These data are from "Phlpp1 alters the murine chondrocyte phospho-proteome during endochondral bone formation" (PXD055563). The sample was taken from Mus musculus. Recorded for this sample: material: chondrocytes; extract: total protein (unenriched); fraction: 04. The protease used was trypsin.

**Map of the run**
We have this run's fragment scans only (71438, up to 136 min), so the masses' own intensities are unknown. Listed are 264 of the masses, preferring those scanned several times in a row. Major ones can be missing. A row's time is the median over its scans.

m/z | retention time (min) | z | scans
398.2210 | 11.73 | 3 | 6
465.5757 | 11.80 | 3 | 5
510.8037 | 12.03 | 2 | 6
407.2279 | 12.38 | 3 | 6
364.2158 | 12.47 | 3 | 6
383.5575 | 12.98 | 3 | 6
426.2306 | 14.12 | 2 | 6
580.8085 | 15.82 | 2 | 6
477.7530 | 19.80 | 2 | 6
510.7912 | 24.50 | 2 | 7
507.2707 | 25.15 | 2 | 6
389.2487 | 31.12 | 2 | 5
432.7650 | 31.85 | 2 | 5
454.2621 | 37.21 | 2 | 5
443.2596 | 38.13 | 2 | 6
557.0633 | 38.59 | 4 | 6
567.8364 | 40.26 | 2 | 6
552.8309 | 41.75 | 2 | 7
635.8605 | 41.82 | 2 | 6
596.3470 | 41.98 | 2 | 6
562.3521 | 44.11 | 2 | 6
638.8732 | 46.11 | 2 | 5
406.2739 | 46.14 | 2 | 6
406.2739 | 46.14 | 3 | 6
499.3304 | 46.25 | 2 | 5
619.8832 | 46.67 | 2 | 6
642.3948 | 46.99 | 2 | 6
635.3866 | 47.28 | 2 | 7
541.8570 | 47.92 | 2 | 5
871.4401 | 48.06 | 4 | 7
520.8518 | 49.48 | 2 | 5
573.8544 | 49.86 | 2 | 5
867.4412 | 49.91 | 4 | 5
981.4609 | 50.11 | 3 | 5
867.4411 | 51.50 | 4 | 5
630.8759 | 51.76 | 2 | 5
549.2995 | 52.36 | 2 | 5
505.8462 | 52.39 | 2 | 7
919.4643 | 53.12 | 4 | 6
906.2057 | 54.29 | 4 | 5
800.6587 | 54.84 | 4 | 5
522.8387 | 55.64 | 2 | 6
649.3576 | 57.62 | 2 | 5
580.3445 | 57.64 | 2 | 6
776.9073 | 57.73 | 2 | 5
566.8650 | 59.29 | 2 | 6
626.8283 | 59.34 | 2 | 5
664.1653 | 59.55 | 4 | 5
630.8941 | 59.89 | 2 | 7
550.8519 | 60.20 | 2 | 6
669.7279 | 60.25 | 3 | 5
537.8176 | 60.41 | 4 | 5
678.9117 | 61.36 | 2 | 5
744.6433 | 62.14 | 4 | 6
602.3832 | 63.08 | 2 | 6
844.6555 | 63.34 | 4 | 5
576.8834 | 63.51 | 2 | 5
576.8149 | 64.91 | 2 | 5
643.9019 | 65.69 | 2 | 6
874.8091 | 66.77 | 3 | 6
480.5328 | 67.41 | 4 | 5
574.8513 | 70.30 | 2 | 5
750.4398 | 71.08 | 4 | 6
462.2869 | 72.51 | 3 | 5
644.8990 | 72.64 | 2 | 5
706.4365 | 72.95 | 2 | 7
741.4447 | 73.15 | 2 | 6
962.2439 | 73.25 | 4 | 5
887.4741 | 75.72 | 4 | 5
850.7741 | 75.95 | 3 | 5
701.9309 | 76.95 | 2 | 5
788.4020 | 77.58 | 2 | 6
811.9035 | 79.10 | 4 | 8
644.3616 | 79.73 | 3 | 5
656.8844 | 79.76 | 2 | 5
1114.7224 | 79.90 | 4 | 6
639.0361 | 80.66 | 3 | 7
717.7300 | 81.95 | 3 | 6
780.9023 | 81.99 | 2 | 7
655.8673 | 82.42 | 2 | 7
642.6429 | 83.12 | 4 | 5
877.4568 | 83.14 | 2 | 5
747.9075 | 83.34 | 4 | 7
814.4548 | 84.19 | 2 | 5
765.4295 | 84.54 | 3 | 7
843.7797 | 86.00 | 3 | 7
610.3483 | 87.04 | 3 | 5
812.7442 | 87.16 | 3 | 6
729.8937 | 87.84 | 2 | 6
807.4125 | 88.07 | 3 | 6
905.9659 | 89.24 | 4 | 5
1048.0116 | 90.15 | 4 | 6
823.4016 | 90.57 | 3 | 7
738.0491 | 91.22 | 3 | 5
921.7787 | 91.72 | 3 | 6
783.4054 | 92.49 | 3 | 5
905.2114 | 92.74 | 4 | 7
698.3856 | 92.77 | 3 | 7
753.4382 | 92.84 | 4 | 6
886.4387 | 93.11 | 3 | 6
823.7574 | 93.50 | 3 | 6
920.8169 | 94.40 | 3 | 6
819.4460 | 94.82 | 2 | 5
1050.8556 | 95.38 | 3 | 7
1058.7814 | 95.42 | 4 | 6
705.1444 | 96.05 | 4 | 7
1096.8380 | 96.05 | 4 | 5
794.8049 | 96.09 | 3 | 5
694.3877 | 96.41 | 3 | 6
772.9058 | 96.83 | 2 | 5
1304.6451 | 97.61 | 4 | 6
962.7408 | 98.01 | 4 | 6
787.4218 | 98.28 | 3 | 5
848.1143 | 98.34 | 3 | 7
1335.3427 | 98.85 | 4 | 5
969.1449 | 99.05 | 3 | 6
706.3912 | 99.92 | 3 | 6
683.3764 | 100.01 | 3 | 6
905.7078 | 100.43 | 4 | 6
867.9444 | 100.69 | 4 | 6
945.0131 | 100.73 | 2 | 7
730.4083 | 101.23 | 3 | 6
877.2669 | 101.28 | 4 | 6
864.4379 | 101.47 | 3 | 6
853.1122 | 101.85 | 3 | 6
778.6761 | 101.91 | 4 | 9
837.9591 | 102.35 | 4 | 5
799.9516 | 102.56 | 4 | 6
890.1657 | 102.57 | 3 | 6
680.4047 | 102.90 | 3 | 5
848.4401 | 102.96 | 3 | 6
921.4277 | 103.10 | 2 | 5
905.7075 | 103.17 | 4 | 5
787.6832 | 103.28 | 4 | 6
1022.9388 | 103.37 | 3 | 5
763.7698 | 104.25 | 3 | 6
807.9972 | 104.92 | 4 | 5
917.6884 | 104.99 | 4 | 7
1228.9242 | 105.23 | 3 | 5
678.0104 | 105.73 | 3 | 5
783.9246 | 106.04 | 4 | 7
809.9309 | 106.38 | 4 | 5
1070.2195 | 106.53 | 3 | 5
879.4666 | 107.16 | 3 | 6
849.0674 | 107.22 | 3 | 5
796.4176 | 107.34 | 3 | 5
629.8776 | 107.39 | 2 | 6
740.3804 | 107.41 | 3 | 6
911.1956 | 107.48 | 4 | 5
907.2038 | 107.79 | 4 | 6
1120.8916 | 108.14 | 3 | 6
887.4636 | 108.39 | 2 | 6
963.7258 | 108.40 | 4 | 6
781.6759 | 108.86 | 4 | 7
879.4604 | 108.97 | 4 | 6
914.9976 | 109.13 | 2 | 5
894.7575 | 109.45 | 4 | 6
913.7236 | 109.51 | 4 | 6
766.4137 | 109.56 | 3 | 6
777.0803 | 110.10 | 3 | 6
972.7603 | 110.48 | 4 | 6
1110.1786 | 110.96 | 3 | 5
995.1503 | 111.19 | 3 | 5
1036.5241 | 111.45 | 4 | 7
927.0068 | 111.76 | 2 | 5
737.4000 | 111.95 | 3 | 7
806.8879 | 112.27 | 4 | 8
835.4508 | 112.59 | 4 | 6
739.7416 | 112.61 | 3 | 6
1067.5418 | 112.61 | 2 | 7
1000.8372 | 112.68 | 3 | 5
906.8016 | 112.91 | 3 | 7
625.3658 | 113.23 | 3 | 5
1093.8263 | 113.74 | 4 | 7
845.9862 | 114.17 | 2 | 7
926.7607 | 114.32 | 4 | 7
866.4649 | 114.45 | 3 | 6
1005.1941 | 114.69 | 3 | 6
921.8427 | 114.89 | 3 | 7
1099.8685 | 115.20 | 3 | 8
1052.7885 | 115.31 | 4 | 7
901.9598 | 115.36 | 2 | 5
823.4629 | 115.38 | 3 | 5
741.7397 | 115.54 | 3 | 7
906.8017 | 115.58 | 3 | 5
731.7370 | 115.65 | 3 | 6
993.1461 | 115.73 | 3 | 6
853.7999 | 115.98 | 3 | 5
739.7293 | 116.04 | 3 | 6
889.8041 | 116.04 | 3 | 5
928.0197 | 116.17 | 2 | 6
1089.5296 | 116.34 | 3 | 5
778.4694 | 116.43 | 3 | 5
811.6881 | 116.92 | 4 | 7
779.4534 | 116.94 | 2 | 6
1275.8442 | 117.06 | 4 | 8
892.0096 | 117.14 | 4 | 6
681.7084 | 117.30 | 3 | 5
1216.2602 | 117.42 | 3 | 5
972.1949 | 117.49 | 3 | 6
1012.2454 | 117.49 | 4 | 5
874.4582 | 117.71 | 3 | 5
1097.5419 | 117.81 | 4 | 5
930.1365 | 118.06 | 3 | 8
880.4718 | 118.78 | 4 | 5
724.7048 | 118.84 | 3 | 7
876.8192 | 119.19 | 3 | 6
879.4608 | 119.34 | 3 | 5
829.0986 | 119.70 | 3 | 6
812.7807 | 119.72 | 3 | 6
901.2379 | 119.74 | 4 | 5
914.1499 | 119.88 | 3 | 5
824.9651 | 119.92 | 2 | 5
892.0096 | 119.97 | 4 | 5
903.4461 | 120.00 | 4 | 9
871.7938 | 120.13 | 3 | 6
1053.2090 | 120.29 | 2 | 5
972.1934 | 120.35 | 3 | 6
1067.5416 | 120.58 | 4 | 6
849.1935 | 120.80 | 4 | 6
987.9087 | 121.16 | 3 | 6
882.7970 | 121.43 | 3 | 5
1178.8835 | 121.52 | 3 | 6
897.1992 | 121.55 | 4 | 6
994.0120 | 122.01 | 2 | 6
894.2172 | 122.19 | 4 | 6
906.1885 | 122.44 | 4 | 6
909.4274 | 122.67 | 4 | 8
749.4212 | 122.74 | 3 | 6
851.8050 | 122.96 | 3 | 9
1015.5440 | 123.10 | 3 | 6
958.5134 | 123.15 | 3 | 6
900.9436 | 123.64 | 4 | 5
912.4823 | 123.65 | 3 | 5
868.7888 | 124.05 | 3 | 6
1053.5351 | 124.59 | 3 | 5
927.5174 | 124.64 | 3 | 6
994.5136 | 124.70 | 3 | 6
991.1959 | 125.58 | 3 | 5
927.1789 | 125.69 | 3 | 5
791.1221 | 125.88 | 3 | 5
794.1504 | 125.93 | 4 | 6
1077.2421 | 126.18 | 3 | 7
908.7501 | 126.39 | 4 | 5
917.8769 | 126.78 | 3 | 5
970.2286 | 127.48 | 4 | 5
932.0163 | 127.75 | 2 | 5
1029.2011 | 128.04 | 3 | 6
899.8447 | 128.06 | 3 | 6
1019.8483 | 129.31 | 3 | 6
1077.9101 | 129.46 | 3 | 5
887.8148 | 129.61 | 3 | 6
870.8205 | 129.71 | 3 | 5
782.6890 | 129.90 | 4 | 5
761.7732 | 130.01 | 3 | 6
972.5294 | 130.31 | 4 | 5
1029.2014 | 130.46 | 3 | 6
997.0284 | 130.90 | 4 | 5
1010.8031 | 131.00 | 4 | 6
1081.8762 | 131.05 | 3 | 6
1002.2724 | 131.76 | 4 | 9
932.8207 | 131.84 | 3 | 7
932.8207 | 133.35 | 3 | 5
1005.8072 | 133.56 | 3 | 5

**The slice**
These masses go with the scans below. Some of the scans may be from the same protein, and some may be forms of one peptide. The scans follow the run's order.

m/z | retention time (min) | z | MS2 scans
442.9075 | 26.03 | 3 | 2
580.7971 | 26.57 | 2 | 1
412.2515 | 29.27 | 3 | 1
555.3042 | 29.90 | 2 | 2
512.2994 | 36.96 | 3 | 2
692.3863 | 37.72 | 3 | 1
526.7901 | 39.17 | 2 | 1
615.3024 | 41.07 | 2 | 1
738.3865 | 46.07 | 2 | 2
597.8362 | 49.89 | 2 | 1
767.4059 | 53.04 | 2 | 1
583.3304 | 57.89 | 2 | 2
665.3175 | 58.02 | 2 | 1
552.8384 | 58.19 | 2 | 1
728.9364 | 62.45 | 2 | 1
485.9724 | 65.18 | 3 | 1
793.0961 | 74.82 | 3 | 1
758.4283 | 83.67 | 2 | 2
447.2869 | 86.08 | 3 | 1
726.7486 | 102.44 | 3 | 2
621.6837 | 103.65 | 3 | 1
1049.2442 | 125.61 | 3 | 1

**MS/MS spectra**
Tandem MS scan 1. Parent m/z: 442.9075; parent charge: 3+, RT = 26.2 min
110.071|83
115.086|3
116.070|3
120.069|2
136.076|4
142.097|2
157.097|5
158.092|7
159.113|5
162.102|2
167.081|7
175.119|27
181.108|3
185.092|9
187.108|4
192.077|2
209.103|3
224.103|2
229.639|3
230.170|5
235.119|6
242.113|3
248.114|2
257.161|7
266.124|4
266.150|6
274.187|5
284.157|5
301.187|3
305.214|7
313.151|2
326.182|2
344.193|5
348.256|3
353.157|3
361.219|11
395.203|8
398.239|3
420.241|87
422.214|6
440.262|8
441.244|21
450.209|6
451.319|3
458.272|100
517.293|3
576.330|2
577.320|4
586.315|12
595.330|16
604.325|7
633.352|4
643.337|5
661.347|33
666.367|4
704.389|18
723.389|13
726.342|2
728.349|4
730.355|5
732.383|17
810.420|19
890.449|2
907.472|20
Peak assignments:
175.119: y1
274.187: y2
361.219: y3
458.272: y4
229.639: y4²⁺
595.330: y5
666.367: y6
723.389: y7
810.420: y8
907.472: y9
420.241: b1
517.293: b2
604.325: b3
661.347: b4
732.383: b5
158.092: y1-NH3
257.161: y2-NH3
344.193: y3-NH3
440.262: y4-H2O
441.244: y4-NH3
577.320: y5-H2O
890.449: y9-NH3
586.315: b3-H2O
643.337: b4-H2O
576.330: a3
633.352: a4
704.389: a5
157.097: int PS-CO
159.113: int SV-CO
167.081: int PS-H2O
181.108: int AH-CO
185.092: int PS
187.108: int SV
209.103: int AH
224.103: int PSG-H2O
235.119: int HP
242.113: int PSG
266.124: int GAH
313.151: int PSGA
353.157: int SGAH
450.209: int PSGAH
110.071: H immonium
305.214: tag ion
ID: [TMTpro]-DPSGAHPSVR (prob. 99%)
From: KH domain-containing, RNA-binding, signal transduction-associated protein 1 (Khdrbs1, Q60749)

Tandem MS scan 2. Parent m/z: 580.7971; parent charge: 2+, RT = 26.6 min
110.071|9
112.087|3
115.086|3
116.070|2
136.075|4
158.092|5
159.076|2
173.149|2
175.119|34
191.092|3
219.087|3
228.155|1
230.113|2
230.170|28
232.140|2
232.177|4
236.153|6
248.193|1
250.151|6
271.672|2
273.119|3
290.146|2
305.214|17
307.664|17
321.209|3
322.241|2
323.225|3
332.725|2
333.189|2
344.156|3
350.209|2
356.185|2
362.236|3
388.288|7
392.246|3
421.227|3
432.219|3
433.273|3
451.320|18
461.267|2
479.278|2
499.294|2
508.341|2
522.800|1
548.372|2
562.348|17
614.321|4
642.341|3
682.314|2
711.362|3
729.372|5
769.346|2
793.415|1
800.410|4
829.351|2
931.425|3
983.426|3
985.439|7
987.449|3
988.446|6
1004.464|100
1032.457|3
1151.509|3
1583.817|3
Peak assignments:
175.119: y1
290.146: y2
432.219: y4
682.314: y6
769.346: y7
392.246: b1
479.278: b2
642.341: b3
729.372: b4
800.410: b5
158.092: y1-NH3
273.119: y2-NH3
344.156: y3-NH3
461.267: b2-H2O
711.362: b4-H2O
112.087: R-NH3 immonium
136.075: Y immonium
305.214: tag ion
ID: [TMTpro]-SSYSAADR (prob. 99%)
From: Protein SON (Son, Q9QX47)

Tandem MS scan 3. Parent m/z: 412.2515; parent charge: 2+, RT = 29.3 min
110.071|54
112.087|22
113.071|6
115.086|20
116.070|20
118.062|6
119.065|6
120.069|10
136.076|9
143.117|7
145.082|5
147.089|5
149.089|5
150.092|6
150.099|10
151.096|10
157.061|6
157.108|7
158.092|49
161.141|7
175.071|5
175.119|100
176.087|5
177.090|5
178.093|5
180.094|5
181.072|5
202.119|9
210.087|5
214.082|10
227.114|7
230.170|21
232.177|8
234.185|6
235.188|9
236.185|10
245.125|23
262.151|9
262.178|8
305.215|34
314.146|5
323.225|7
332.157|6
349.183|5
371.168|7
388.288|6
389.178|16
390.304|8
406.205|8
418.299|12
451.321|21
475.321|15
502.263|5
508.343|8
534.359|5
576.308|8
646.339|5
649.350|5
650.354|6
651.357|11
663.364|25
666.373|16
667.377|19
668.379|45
Peak assignments: none made
ID: unidentified

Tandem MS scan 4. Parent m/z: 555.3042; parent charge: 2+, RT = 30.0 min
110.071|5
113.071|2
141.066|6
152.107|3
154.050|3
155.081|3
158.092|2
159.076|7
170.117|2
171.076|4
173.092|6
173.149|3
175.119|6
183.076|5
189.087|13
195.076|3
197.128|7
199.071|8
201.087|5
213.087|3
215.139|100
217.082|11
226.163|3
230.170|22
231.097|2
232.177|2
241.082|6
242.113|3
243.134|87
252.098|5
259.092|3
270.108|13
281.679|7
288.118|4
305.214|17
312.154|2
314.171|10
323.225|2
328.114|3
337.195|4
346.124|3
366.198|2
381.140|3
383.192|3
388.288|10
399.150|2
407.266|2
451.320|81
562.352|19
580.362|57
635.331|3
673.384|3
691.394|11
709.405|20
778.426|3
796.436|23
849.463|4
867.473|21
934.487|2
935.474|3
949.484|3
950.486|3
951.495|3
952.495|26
Peak assignments:
451.320: y1
580.362: y2
709.405: y3
796.436: y4
867.473: y5
243.134: b2
314.171: b3
562.352: y2-H2O
691.394: y3-H2O
778.426: y4-H2O
849.463: y5-H2O
383.192: b4-H2O
215.139: a2
141.066: int AS-H2O
159.076: int AS
173.092: int EA-CO
183.076: int EA-H2O
189.087: int SE-CO
199.071: int SE-H2O
201.087: int EA
217.082: int SE
231.097: int EE-CO
241.082: int EE-H2O
259.092: int EE
270.108: int EAS-H2O
288.118: int EAS
328.114: int SEE-H2O
346.124: int SEE
305.214: tag ion
ID: LEASEEK[TMTpro] (prob. 99%)
From: Histidine--tRNA ligase, cytoplasmic (Hars1, Q61035)

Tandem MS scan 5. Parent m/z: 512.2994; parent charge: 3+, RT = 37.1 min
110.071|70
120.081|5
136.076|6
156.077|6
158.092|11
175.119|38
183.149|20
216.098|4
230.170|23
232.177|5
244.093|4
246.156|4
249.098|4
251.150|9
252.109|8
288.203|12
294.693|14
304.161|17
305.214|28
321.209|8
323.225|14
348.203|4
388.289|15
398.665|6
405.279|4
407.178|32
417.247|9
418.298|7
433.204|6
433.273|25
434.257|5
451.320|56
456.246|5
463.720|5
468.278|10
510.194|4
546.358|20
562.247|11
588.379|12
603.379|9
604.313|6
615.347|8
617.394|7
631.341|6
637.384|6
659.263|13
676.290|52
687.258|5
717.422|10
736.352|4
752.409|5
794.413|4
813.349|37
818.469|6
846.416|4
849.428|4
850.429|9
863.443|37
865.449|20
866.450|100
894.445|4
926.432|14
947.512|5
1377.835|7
Peak assignments:
451.320: y1
588.379: y2
294.693: y2²⁺
433.273: b1
546.358: b2
603.379: b3
717.422: b4
818.469: b5
947.512: b6
405.279: a1
110.071: H immonium
305.214: tag ion
ID: [TMTpro]-QIGNTEHK[TMTpro] (prob. 99%)
From: Sister chromatid cohesion protein PDS5 homolog B (Pds5b, Q4VA53)

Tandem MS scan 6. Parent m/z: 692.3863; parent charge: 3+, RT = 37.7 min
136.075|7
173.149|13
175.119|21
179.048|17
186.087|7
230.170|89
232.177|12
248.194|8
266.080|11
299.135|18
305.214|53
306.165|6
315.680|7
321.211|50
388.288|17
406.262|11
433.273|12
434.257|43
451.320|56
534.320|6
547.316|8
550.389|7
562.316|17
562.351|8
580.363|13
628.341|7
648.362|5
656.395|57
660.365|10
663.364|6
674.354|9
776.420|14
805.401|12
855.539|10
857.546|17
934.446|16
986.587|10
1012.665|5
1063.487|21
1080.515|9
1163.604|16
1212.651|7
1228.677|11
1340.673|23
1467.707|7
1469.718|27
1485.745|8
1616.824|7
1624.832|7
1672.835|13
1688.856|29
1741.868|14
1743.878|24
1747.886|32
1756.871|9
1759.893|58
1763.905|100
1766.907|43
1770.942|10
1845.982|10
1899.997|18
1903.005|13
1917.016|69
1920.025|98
Peak assignments:
451.320: y1
580.363: y2
1012.665: y3
434.257: b1
562.316: b2
805.401: b4
934.446: b5
1063.487: b6
1624.832: b8
562.351: y2-H2O
406.262: a1
534.320: a2
663.364: a3
305.214: tag ion
ID: [TMTpro]-EQENEEK[TMTpro]EK[TMTpro] (prob. 99%)
From: Protein phosphatase 1 regulatory subunit 12A (Ppp1r12a, Q9DBR7)

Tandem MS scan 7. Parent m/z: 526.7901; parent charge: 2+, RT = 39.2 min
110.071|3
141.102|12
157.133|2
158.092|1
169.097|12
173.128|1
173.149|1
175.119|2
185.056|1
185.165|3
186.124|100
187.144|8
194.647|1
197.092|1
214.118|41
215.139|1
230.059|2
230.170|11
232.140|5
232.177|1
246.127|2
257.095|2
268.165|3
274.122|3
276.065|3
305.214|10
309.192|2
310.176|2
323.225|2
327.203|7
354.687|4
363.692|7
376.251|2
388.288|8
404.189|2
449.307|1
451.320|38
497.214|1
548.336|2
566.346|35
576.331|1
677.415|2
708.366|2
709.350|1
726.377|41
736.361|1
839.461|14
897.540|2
Peak assignments:
451.320: y1
566.346: y2
726.377: y3
839.461: y4
214.118: b3
327.203: b4
548.336: y2-H2O
708.366: y3-H2O
709.350: y3-NH3
309.192: b4-H2O
186.124: a3
246.127: int LC[Carbamidomethyl]-CO
274.122: int LC[Carbamidomethyl]
276.065: int C[Carbamidomethyl]D
305.214: tag ion
ID: AAALC[Carbamidomethyl]DK[TMTpro] (prob. 95%)
From: Serine/threonine-protein phosphatase 2A 55 kDa regulatory subunit B gamma isoform (Ppp2r2c, Q8BG02)

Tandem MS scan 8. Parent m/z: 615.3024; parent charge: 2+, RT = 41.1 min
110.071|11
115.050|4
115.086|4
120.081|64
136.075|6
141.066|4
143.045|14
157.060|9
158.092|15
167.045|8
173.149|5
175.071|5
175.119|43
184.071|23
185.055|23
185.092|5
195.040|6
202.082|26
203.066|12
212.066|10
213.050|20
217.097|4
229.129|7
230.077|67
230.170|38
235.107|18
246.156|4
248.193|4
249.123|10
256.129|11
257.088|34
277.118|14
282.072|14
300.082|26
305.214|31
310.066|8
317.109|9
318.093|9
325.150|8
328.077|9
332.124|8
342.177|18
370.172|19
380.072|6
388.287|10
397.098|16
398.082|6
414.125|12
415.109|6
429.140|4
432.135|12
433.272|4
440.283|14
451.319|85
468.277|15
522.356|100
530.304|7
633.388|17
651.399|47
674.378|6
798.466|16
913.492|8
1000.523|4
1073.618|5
Peak assignments:
451.319: y1
522.356: y2
651.399: y3
798.466: y4
913.492: y5
1000.523: y6
230.077: b2
317.109: b3
432.135: b4
633.388: y3-H2O
212.066: b2-H2O
213.050: b2-NH3
300.082: b3-NH3
414.125: b4-H2O
415.109: b4-NH3
202.082: a2
175.071: int DS-CO
185.055: int DS-H2O
203.066: int DS
249.123: int FE-CO
277.118: int FE
318.093: int DSD
120.081: F immonium
305.214: tag ion
ID: NDSDFEAK[TMTpro] (prob. 99%)
From: Ubiquitin-associated protein 2 (Ubap2, Q91VX2)

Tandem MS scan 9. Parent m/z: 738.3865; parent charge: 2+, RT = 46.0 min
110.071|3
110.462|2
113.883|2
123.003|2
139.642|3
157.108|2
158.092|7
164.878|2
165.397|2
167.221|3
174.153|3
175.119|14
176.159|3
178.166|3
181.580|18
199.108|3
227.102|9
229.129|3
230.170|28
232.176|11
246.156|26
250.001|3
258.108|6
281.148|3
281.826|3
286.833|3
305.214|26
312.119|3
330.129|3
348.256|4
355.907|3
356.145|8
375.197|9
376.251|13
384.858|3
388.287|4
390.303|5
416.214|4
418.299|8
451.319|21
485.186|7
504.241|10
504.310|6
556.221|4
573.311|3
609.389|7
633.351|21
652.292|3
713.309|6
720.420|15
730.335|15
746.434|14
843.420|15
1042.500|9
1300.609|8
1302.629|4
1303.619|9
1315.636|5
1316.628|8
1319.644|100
Peak assignments:
175.119: y1
246.156: y2
375.197: y3
504.241: y4
730.335: y6
843.420: y7
376.251: b1
504.310: b2
633.351: b3
746.434: b4
157.108: y1-H2O
158.092: y1-NH3
229.129: y2-NH3
713.309: y6-NH3
348.256: a1
312.119: int EEA-H2O
330.129: int EEA
356.145: int PEE
485.186: int PEEE
556.221: int PEEEA
305.214: tag ion
ID: [TMTpro]-AQELPEEEAR (prob. 99%)
From: Sarcospan (Sspn, Q62147)

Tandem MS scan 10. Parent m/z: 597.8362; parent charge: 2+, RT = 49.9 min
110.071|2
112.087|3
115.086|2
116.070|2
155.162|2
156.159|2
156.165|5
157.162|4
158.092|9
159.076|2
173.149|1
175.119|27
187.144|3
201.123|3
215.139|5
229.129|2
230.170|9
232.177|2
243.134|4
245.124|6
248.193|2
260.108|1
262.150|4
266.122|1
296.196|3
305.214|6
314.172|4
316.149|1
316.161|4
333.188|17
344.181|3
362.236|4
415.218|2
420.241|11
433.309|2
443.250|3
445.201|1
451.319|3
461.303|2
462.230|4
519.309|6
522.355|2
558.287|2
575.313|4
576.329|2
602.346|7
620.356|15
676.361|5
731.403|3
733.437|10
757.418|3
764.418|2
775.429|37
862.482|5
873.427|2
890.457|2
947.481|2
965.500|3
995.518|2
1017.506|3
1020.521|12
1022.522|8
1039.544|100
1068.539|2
Peak assignments:
175.119: y1
262.150: y2
333.188: y3
462.230: y4
575.313: y5
676.361: y6
775.429: y7
420.241: b1
519.309: b2
620.356: b3
733.437: b4
862.482: b5
158.092: y1-NH3
245.124: y2-NH3
316.161: y3-NH3
445.201: y4-NH3
558.287: y5-NH3
757.418: y7-H2O
602.346: b3-H2O
159.076: int AS
187.144: int TL-CO
201.123: int VT
215.139: int TL
243.134: int LE
314.172: int LEA
344.181: int TLE
415.218: int TLEA
443.250: int VTLE
112.087: R-NH3 immonium
305.214: tag ion
ID: [TMTpro]-DVTLEASR (prob. 99%)
From: Serine/threonine-protein phosphatase 2A 55 kDa regulatory subunit B gamma isoform (Ppp2r2c, Q8BG02) (or a close relative)

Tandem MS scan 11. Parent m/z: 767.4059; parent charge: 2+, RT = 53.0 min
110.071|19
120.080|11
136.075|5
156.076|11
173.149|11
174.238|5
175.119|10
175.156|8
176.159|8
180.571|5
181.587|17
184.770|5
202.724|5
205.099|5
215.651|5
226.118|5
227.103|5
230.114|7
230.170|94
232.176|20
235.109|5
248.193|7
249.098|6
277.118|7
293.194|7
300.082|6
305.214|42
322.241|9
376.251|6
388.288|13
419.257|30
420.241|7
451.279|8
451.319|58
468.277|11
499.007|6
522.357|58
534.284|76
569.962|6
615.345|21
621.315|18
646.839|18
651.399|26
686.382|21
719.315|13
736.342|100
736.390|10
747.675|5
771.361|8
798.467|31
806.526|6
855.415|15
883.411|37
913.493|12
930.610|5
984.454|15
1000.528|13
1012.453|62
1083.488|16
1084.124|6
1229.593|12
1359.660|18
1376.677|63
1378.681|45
Compared with scan 8, this peptide measures about 304.21 Da heavier. Recurring here: scan 8's y1, y2, y3, y4, y5 and y6. Moved by the same mass: that scan's b2 to 534.284, b3 to 621.315, b4 to 736.342.
Peak assignments:
451.319: y1
522.357: y2
651.399: y3
798.467: y4
913.493: y5
1000.528: y6
419.257: b1
534.284: b2
621.315: b3
736.342: b4
883.411: b5
1012.453: b6
1083.488: b7
719.315: b4-NH3
855.415: a5
984.454: a6
277.118: int FE
120.080: F immonium
305.214: tag ion
ID: [TMTpro]-NDSDFEAK[TMTpro] (prob. 99%)
From: Ubiquitin-associated protein 2 (Ubap2, Q91VX2)

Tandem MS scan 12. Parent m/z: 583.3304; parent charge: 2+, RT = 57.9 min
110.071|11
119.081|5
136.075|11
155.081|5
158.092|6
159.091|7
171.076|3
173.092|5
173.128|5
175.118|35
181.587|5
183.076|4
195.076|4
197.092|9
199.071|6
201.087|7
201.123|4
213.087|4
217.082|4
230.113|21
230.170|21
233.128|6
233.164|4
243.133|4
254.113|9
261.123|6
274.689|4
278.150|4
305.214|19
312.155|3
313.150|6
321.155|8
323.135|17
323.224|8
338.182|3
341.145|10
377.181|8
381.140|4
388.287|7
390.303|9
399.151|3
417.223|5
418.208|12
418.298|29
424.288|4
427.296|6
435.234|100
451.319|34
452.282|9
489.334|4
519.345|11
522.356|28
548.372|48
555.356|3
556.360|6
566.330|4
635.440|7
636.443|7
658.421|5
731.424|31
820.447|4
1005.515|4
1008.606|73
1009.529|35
Peak assignments:
175.118: y1
338.182: y2
435.234: y3
418.298: b1
519.345: b2
731.424: b4
158.092: y1-NH3
321.155: y2-NH3
417.223: y3-H2O
418.208: y3-NH3
390.303: a1
136.075: Y immonium
305.214: tag ion
ID: [TMTpro]-LTPDPYR (prob. 95%)
From: Protein SON (Son, Q9QX47)

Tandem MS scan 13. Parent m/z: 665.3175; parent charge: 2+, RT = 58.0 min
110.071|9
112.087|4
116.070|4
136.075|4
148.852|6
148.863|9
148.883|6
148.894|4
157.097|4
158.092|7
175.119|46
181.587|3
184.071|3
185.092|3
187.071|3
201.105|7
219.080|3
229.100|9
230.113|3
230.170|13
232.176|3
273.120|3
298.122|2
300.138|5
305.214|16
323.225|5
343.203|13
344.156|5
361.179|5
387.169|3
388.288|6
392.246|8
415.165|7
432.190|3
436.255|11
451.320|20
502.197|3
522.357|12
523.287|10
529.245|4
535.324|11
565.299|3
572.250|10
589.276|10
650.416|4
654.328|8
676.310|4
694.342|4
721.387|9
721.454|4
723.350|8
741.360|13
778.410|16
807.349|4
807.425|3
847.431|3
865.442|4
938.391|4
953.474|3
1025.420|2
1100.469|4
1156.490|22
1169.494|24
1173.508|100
Peak assignments:
175.119: y1
361.179: y3
589.276: y5
676.310: y6
807.349: y7
938.391: y8
392.246: b1
523.287: b2
654.328: b3
741.360: b4
158.092: y1-NH3
273.120: y2-NH3
344.156: y3-NH3
572.250: y5-NH3
723.350: b4-H2O
300.138: int PMA
387.169: int SPMA
415.165: int PMAD
112.087: R-NH3 immonium
305.214: tag ion
ID: [TMTpro]-SMMSPMADR (prob. 99%)
From: Protein SON (Son, Q9QX47)

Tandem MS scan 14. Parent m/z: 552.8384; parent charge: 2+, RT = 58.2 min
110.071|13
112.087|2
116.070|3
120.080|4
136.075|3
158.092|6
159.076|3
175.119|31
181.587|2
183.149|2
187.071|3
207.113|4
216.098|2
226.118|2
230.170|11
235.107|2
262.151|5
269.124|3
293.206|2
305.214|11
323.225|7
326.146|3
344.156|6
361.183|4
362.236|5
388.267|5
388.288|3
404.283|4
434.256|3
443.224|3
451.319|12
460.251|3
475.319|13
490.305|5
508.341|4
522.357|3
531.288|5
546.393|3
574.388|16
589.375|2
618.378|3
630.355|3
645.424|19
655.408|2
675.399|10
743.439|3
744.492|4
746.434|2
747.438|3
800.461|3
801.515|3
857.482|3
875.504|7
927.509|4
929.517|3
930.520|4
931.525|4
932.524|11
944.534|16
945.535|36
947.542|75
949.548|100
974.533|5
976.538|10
Peak assignments:
175.119: y1
361.183: y3
460.251: y4
531.288: y5
630.355: y6
743.439: y7
362.236: b1
475.319: b2
574.388: b3
645.424: b4
744.492: b5
801.515: b6
158.092: y1-NH3
344.156: y3-NH3
443.224: y4-NH3
546.393: a3
112.087: R-NH3 immonium
305.214: tag ion
ID: [TMTpro]-GLVAVGER (prob. 99%)
From: Protein SON (Son, Q9QX47)

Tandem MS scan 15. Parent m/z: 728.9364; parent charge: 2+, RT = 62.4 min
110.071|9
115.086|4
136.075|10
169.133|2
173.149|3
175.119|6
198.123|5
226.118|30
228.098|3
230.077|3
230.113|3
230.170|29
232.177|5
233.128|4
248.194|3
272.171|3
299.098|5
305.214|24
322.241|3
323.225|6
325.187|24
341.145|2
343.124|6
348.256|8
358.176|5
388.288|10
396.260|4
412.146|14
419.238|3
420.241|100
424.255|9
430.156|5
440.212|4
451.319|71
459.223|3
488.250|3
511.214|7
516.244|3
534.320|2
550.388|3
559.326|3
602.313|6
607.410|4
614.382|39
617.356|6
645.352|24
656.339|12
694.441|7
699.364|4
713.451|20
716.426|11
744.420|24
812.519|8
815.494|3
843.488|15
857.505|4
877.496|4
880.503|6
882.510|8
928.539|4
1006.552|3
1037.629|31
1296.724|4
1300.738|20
Peak assignments:
451.319: y1
614.382: y2
713.451: y3
812.519: y4
1037.629: y6
420.241: b1
645.352: b3
744.420: b4
843.488: b5
1006.552: b6
617.356: a3
716.426: a4
815.494: a5
198.123: int PQ-CO
226.118: int PQ
325.187: int PQV
424.255: int PQVV
136.075: Y immonium
305.214: tag ion
ID: [TMTpro]-DPQVVYK[TMTpro] (prob. 99%)
From: Phosphatidate cytidylyltransferase, mitochondrial (Tamm41, Q3TUH1)

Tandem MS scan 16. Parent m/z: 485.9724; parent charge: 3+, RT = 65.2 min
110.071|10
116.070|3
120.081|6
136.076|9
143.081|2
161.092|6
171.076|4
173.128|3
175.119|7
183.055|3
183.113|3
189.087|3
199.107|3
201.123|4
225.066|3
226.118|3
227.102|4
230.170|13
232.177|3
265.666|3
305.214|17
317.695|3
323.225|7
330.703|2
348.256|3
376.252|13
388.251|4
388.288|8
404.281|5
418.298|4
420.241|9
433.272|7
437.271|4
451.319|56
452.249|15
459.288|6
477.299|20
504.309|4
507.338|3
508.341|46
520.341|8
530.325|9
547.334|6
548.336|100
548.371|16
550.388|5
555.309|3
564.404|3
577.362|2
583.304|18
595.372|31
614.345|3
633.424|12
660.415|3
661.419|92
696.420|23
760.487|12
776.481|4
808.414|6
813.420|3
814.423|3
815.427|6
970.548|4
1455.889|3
Peak assignments:
451.319: y1
508.341: y2
595.372: y3
696.420: y4
376.252: b1
477.299: b2
548.336: b3
661.419: b4
760.487: b5
577.362: y3-H2O
459.288: b2-H2O
530.325: b3-H2O
348.256: a1
520.341: a3
633.424: a4
161.092: int TS-CO
171.076: int TS-H2O
173.128: int VT-CO
183.113: int VT-H2O
189.087: int TS
201.123: int VT
305.214: tag ion
ID: [TMTpro]-ATALVTSGK[TMTpro] (prob. 99%)
From: Ubiquitin-associated protein 2 (Ubap2, Q91VX2)

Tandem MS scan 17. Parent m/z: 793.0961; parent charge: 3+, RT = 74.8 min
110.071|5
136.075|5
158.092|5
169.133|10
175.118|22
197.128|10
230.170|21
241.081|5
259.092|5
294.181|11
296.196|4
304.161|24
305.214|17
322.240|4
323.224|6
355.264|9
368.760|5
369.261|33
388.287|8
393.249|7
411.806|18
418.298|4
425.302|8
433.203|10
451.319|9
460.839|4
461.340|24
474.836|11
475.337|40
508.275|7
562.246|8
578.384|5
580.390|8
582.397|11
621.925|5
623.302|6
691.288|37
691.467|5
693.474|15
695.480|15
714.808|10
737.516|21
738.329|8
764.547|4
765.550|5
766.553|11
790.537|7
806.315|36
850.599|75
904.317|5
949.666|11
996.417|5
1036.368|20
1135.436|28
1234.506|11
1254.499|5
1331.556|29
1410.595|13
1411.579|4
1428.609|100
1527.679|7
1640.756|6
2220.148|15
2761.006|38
Peak assignments:
175.118: y1
304.161: y2
433.203: y3
562.246: y4
691.288: y5
806.315: y6
1036.368: y8
1135.436: y9
1234.506: y10
1331.556: y11
1428.609: y12
714.808: y12²⁺
1527.679: y13
1640.756: y14
737.516: b1
369.261: b1²⁺
850.599: b2
949.666: b3
475.337: b3²⁺
621.925: b6²⁺
158.092: y1-NH3
904.317: y7-NH3
1410.595: y12-H2O
1411.579: y12-NH3
169.133: int VP-CO
197.128: int VP
241.081: int EE-H2O
259.092: int EE
294.181: int VPP
296.196: int PVV
393.249: int VPPV
508.275: int PPVVD
623.302: int PPVVDD
305.214: tag ion
ID: [TMTpro]-K[TMTpro]LVPPVVDDDEEEER (prob. 99%)
From: Sister chromatid cohesion protein PDS5 homolog B (Pds5b, Q4VA53)

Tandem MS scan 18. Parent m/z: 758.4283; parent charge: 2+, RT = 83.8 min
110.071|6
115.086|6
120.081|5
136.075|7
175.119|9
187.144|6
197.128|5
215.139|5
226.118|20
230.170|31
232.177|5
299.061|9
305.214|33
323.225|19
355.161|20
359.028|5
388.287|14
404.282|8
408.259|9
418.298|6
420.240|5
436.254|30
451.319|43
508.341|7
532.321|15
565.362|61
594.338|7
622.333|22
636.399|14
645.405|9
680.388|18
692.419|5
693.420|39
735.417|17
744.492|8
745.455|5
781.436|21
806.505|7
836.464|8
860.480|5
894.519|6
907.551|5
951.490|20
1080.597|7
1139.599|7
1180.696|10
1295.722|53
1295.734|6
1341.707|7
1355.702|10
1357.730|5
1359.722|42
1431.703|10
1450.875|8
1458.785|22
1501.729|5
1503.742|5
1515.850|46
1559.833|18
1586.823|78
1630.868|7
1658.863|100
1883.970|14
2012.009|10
Peak assignments:
451.319: y1
508.341: y2
565.362: y3
680.388: y4
781.436: y5
894.519: y6
1080.597: y7
436.254: b1
622.333: b2
735.417: b3
836.464: b4
951.490: b5
408.259: a1
594.338: a2
1515.850: precursor
305.214: tag ion
ID: [TMTpro]-MWITN[Deamidated]GGK[TMTpro] (prob. 99%)
From: Medium-chain specific acyl-CoA dehydrogenase, mitochondrial (Acadm, P45952)

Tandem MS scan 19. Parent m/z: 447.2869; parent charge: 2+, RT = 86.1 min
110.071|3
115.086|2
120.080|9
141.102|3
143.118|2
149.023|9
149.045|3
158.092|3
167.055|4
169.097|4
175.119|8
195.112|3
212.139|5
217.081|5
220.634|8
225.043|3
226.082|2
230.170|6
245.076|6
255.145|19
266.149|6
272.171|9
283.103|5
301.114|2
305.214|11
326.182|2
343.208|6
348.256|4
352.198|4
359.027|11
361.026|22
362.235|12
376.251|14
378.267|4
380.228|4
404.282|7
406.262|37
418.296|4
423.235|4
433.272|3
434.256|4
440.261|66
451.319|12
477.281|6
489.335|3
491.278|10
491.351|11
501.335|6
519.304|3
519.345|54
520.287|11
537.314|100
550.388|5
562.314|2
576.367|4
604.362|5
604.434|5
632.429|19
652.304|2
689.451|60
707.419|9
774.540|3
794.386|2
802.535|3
Peak assignments: none made
ID: no confident match

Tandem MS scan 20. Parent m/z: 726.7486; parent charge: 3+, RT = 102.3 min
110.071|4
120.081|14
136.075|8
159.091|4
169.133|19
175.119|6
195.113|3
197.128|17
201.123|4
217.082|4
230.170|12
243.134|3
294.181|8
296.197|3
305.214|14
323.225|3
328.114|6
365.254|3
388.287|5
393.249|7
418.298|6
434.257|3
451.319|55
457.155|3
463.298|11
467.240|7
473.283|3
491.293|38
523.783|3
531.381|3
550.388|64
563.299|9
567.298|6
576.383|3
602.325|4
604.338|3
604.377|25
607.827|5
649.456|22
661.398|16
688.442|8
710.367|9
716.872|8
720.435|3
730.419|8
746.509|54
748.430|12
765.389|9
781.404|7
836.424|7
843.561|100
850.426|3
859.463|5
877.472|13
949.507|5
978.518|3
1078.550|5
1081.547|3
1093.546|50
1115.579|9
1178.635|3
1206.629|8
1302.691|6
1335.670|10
Peak assignments:
451.319: y1
550.388: y2
649.456: y3
746.509: y4
843.561: y5
491.293: b1
604.377: b2
661.398: b3
748.430: b4
877.472: b5
978.518: b6
1093.546: b7
1206.629: b8
1335.670: b9
730.419: b4-H2O
859.463: b5-H2O
463.298: a1
576.383: a2
720.435: a4
1178.635: a8
169.133: int PV-CO
195.113: int PP
197.128: int PV
217.082: int SE
243.134: int LE
294.181: int PPV
296.197: int PVV
393.249: int PPVV
159.091: W immonium
305.214: tag ion
ID: [TMTpro]-WIGSETDLEPPVVK[TMTpro] (prob. 99%)
From: Protein phosphatase 1 regulatory subunit 12A (Ppp1r12a, Q9DBR7)

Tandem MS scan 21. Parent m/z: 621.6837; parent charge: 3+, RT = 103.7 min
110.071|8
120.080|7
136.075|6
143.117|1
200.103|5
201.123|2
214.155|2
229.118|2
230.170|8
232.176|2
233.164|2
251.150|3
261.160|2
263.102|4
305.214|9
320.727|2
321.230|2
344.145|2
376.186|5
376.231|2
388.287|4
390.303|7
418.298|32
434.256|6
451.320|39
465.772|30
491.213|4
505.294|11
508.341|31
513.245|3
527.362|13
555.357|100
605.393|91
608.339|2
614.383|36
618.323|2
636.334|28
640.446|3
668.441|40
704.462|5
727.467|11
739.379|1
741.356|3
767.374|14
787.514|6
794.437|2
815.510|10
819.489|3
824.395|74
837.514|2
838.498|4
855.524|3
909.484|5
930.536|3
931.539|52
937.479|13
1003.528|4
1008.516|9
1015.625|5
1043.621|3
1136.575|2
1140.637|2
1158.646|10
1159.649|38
Peak assignments:
451.320: y1
614.383: y2
727.467: y3
855.524: y4
434.256: b1
505.294: b2
636.334: b3
767.374: b4
824.395: b5
937.479: b6
1008.516: b7
1136.575: b8
837.514: y4-H2O
838.498: y4-NH3
618.323: b3-H2O
608.339: a3
739.379: a4
909.484: a6
136.075: Y immonium
305.214: tag ion
ID: [TMTpro]-EAMMGLAQIYK[TMTpro] (prob. 60%); alternatively [TMTpro]-EAMMGLAQLYK[TMTpro] (prob. 40%)
Leucine and isoleucine cannot be told apart here.
From: Sister chromatid cohesion protein PDS5 homolog B (Pds5b, Q4VA53) (or a close relative)
Probable second peptide in the scan: [TMTpro]-IHLFDIDVPGK[TMTpro], 3+, precursor 621.37. Ions: y2 508.341, b2 555.357, y3 605.393, b3 668.441, y4 704.462, b4 815.510, y5 819.489, b5 930.536, b6 1043.621, b7 1158.646

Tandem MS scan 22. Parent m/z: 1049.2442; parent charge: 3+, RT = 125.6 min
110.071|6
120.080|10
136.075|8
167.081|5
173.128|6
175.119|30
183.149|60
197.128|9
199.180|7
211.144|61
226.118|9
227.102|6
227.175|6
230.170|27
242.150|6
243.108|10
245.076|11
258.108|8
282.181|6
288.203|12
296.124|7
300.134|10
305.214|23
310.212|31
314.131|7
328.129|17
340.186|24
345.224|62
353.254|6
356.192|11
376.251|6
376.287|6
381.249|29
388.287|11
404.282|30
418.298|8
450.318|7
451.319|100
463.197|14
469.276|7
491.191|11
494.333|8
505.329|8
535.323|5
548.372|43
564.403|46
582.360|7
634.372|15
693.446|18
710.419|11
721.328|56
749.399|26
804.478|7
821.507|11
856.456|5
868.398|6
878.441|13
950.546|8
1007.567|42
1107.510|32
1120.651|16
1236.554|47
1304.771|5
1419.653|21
Peak assignments:
451.319: y1
564.403: y2
693.446: y3
821.507: y4
950.546: y5
1007.567: y6
1120.651: y7
1304.771: y9
227.175: b2
469.276: b4
582.360: b5
710.419: b6
1419.653: b12
804.478: y4-NH3
856.456: b7-NH3
199.180: a2
242.150: int AGI
258.108: int EAG
310.212: int PLV
356.192: int LNQ
381.249: int GIPL
494.333: int PLVAI
136.075: Y immonium
305.214: tag ion
ID: LLNQLQYC[Carbamidomethyl]EEAGIPLVAIIGEQELK[TMTpro] (prob. 99%)
From: Histidine--tRNA ligase, cytoplasmic (Hars1, Q61035)

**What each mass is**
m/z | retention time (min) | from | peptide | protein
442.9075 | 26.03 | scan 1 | [TMTpro]-DPSGAHPSVR | Khdrbs1
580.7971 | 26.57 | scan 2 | [TMTpro]-SSYSAADR | Son
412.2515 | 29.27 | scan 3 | unknown | -
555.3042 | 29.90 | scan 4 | LEASEEK[TMTpro] | Hars1
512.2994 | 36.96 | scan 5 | [TMTpro]-QIGNTEHK[TMTpro] | Pds5b
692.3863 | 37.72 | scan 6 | [TMTpro]-EQENEEK[TMTpro]EK[TMTpro] | Ppp1r12a
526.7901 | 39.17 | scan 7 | AAALC[Carbamidomethyl]DK[TMTpro] | Ppp2r2c
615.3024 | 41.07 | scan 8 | NDSDFEAK[TMTpro] | Ubap2
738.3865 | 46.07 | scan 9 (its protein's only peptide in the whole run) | [TMTpro]-AQELPEEEAR | Sspn (rests on one peptide)
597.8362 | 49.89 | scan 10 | [TMTpro]-DVTLEASR | Ppp2r2c (or a close relative)
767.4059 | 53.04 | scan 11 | [TMTpro]-NDSDFEAK[TMTpro] | Ubap2
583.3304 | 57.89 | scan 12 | [TMTpro]-LTPDPYR | Son
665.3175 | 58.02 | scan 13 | [TMTpro]-SMMSPMADR | Son
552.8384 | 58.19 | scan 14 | [TMTpro]-GLVAVGER | Son
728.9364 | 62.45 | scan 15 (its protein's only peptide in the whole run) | [TMTpro]-DPQVVYK[TMTpro] | Tamm41 (rests on one peptide)
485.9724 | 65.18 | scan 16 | [TMTpro]-ATALVTSGK[TMTpro] | Ubap2
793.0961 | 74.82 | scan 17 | [TMTpro]-K[TMTpro]LVPPVVDDDEEEER | Pds5b
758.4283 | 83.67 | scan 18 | [TMTpro]-MWITN[Deamidated]GGK[TMTpro] | Acadm
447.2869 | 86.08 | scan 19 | unknown | -
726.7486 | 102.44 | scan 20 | [TMTpro]-WIGSETDLEPPVVK[TMTpro] | Ppp1r12a
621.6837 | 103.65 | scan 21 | [TMTpro]-EAMMGLAQIYK[TMTpro] (I or L uncertain) | Pds5b (or a close relative)
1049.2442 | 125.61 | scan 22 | LLNQLQYC[Carbamidomethyl]EEAGIPLVAIIGEQELK[TMTpro] | Hars1

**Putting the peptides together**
- Scans 2, 12, 13 and 14: 4 peptides of Protein SON (Son, Q9QX47). These scans cover residues 953-959, 1068-1076, 1089-1096 and 2363-2370 of its 2444 residues.
- Scans 4 and 22: 2 peptides of Histidine--tRNA ligase, cytoplasmic (Hars1, Q61035). These scans cover residues 397-403 and 448-472 of its 509 residues.
- Scans 5, 17 and 21: 3 peptides of Sister chromatid cohesion protein PDS5 homolog B (Pds5b, Q4VA53). These scans cover residues 407-417 and 1316-1338 of its 1446 residues. 1 of the peptides could also come from a close relative.
- Scans 6 and 20: 2 peptides of Protein phosphatase 1 regulatory subunit 12A (Ppp1r12a, Q9DBR7). These scans cover residues 17-30 and 719-727 of its 1029 residues.
- Scans 7 and 10: 2 peptides of Serine/threonine-protein phosphatase 2A 55 kDa regulatory subunit B gamma isoform (Ppp2r2c, Q8BG02). These scans cover residues 254-260 and 372-379 of its 447 residues. 1 of the peptides could also come from a close relative.
- Scans 8, 11 and 16: 2 peptides of Ubiquitin-associated protein 2 (Ubap2, Q91VX2). These scans cover residues 49-56 and 798-806 of its 1132 residues.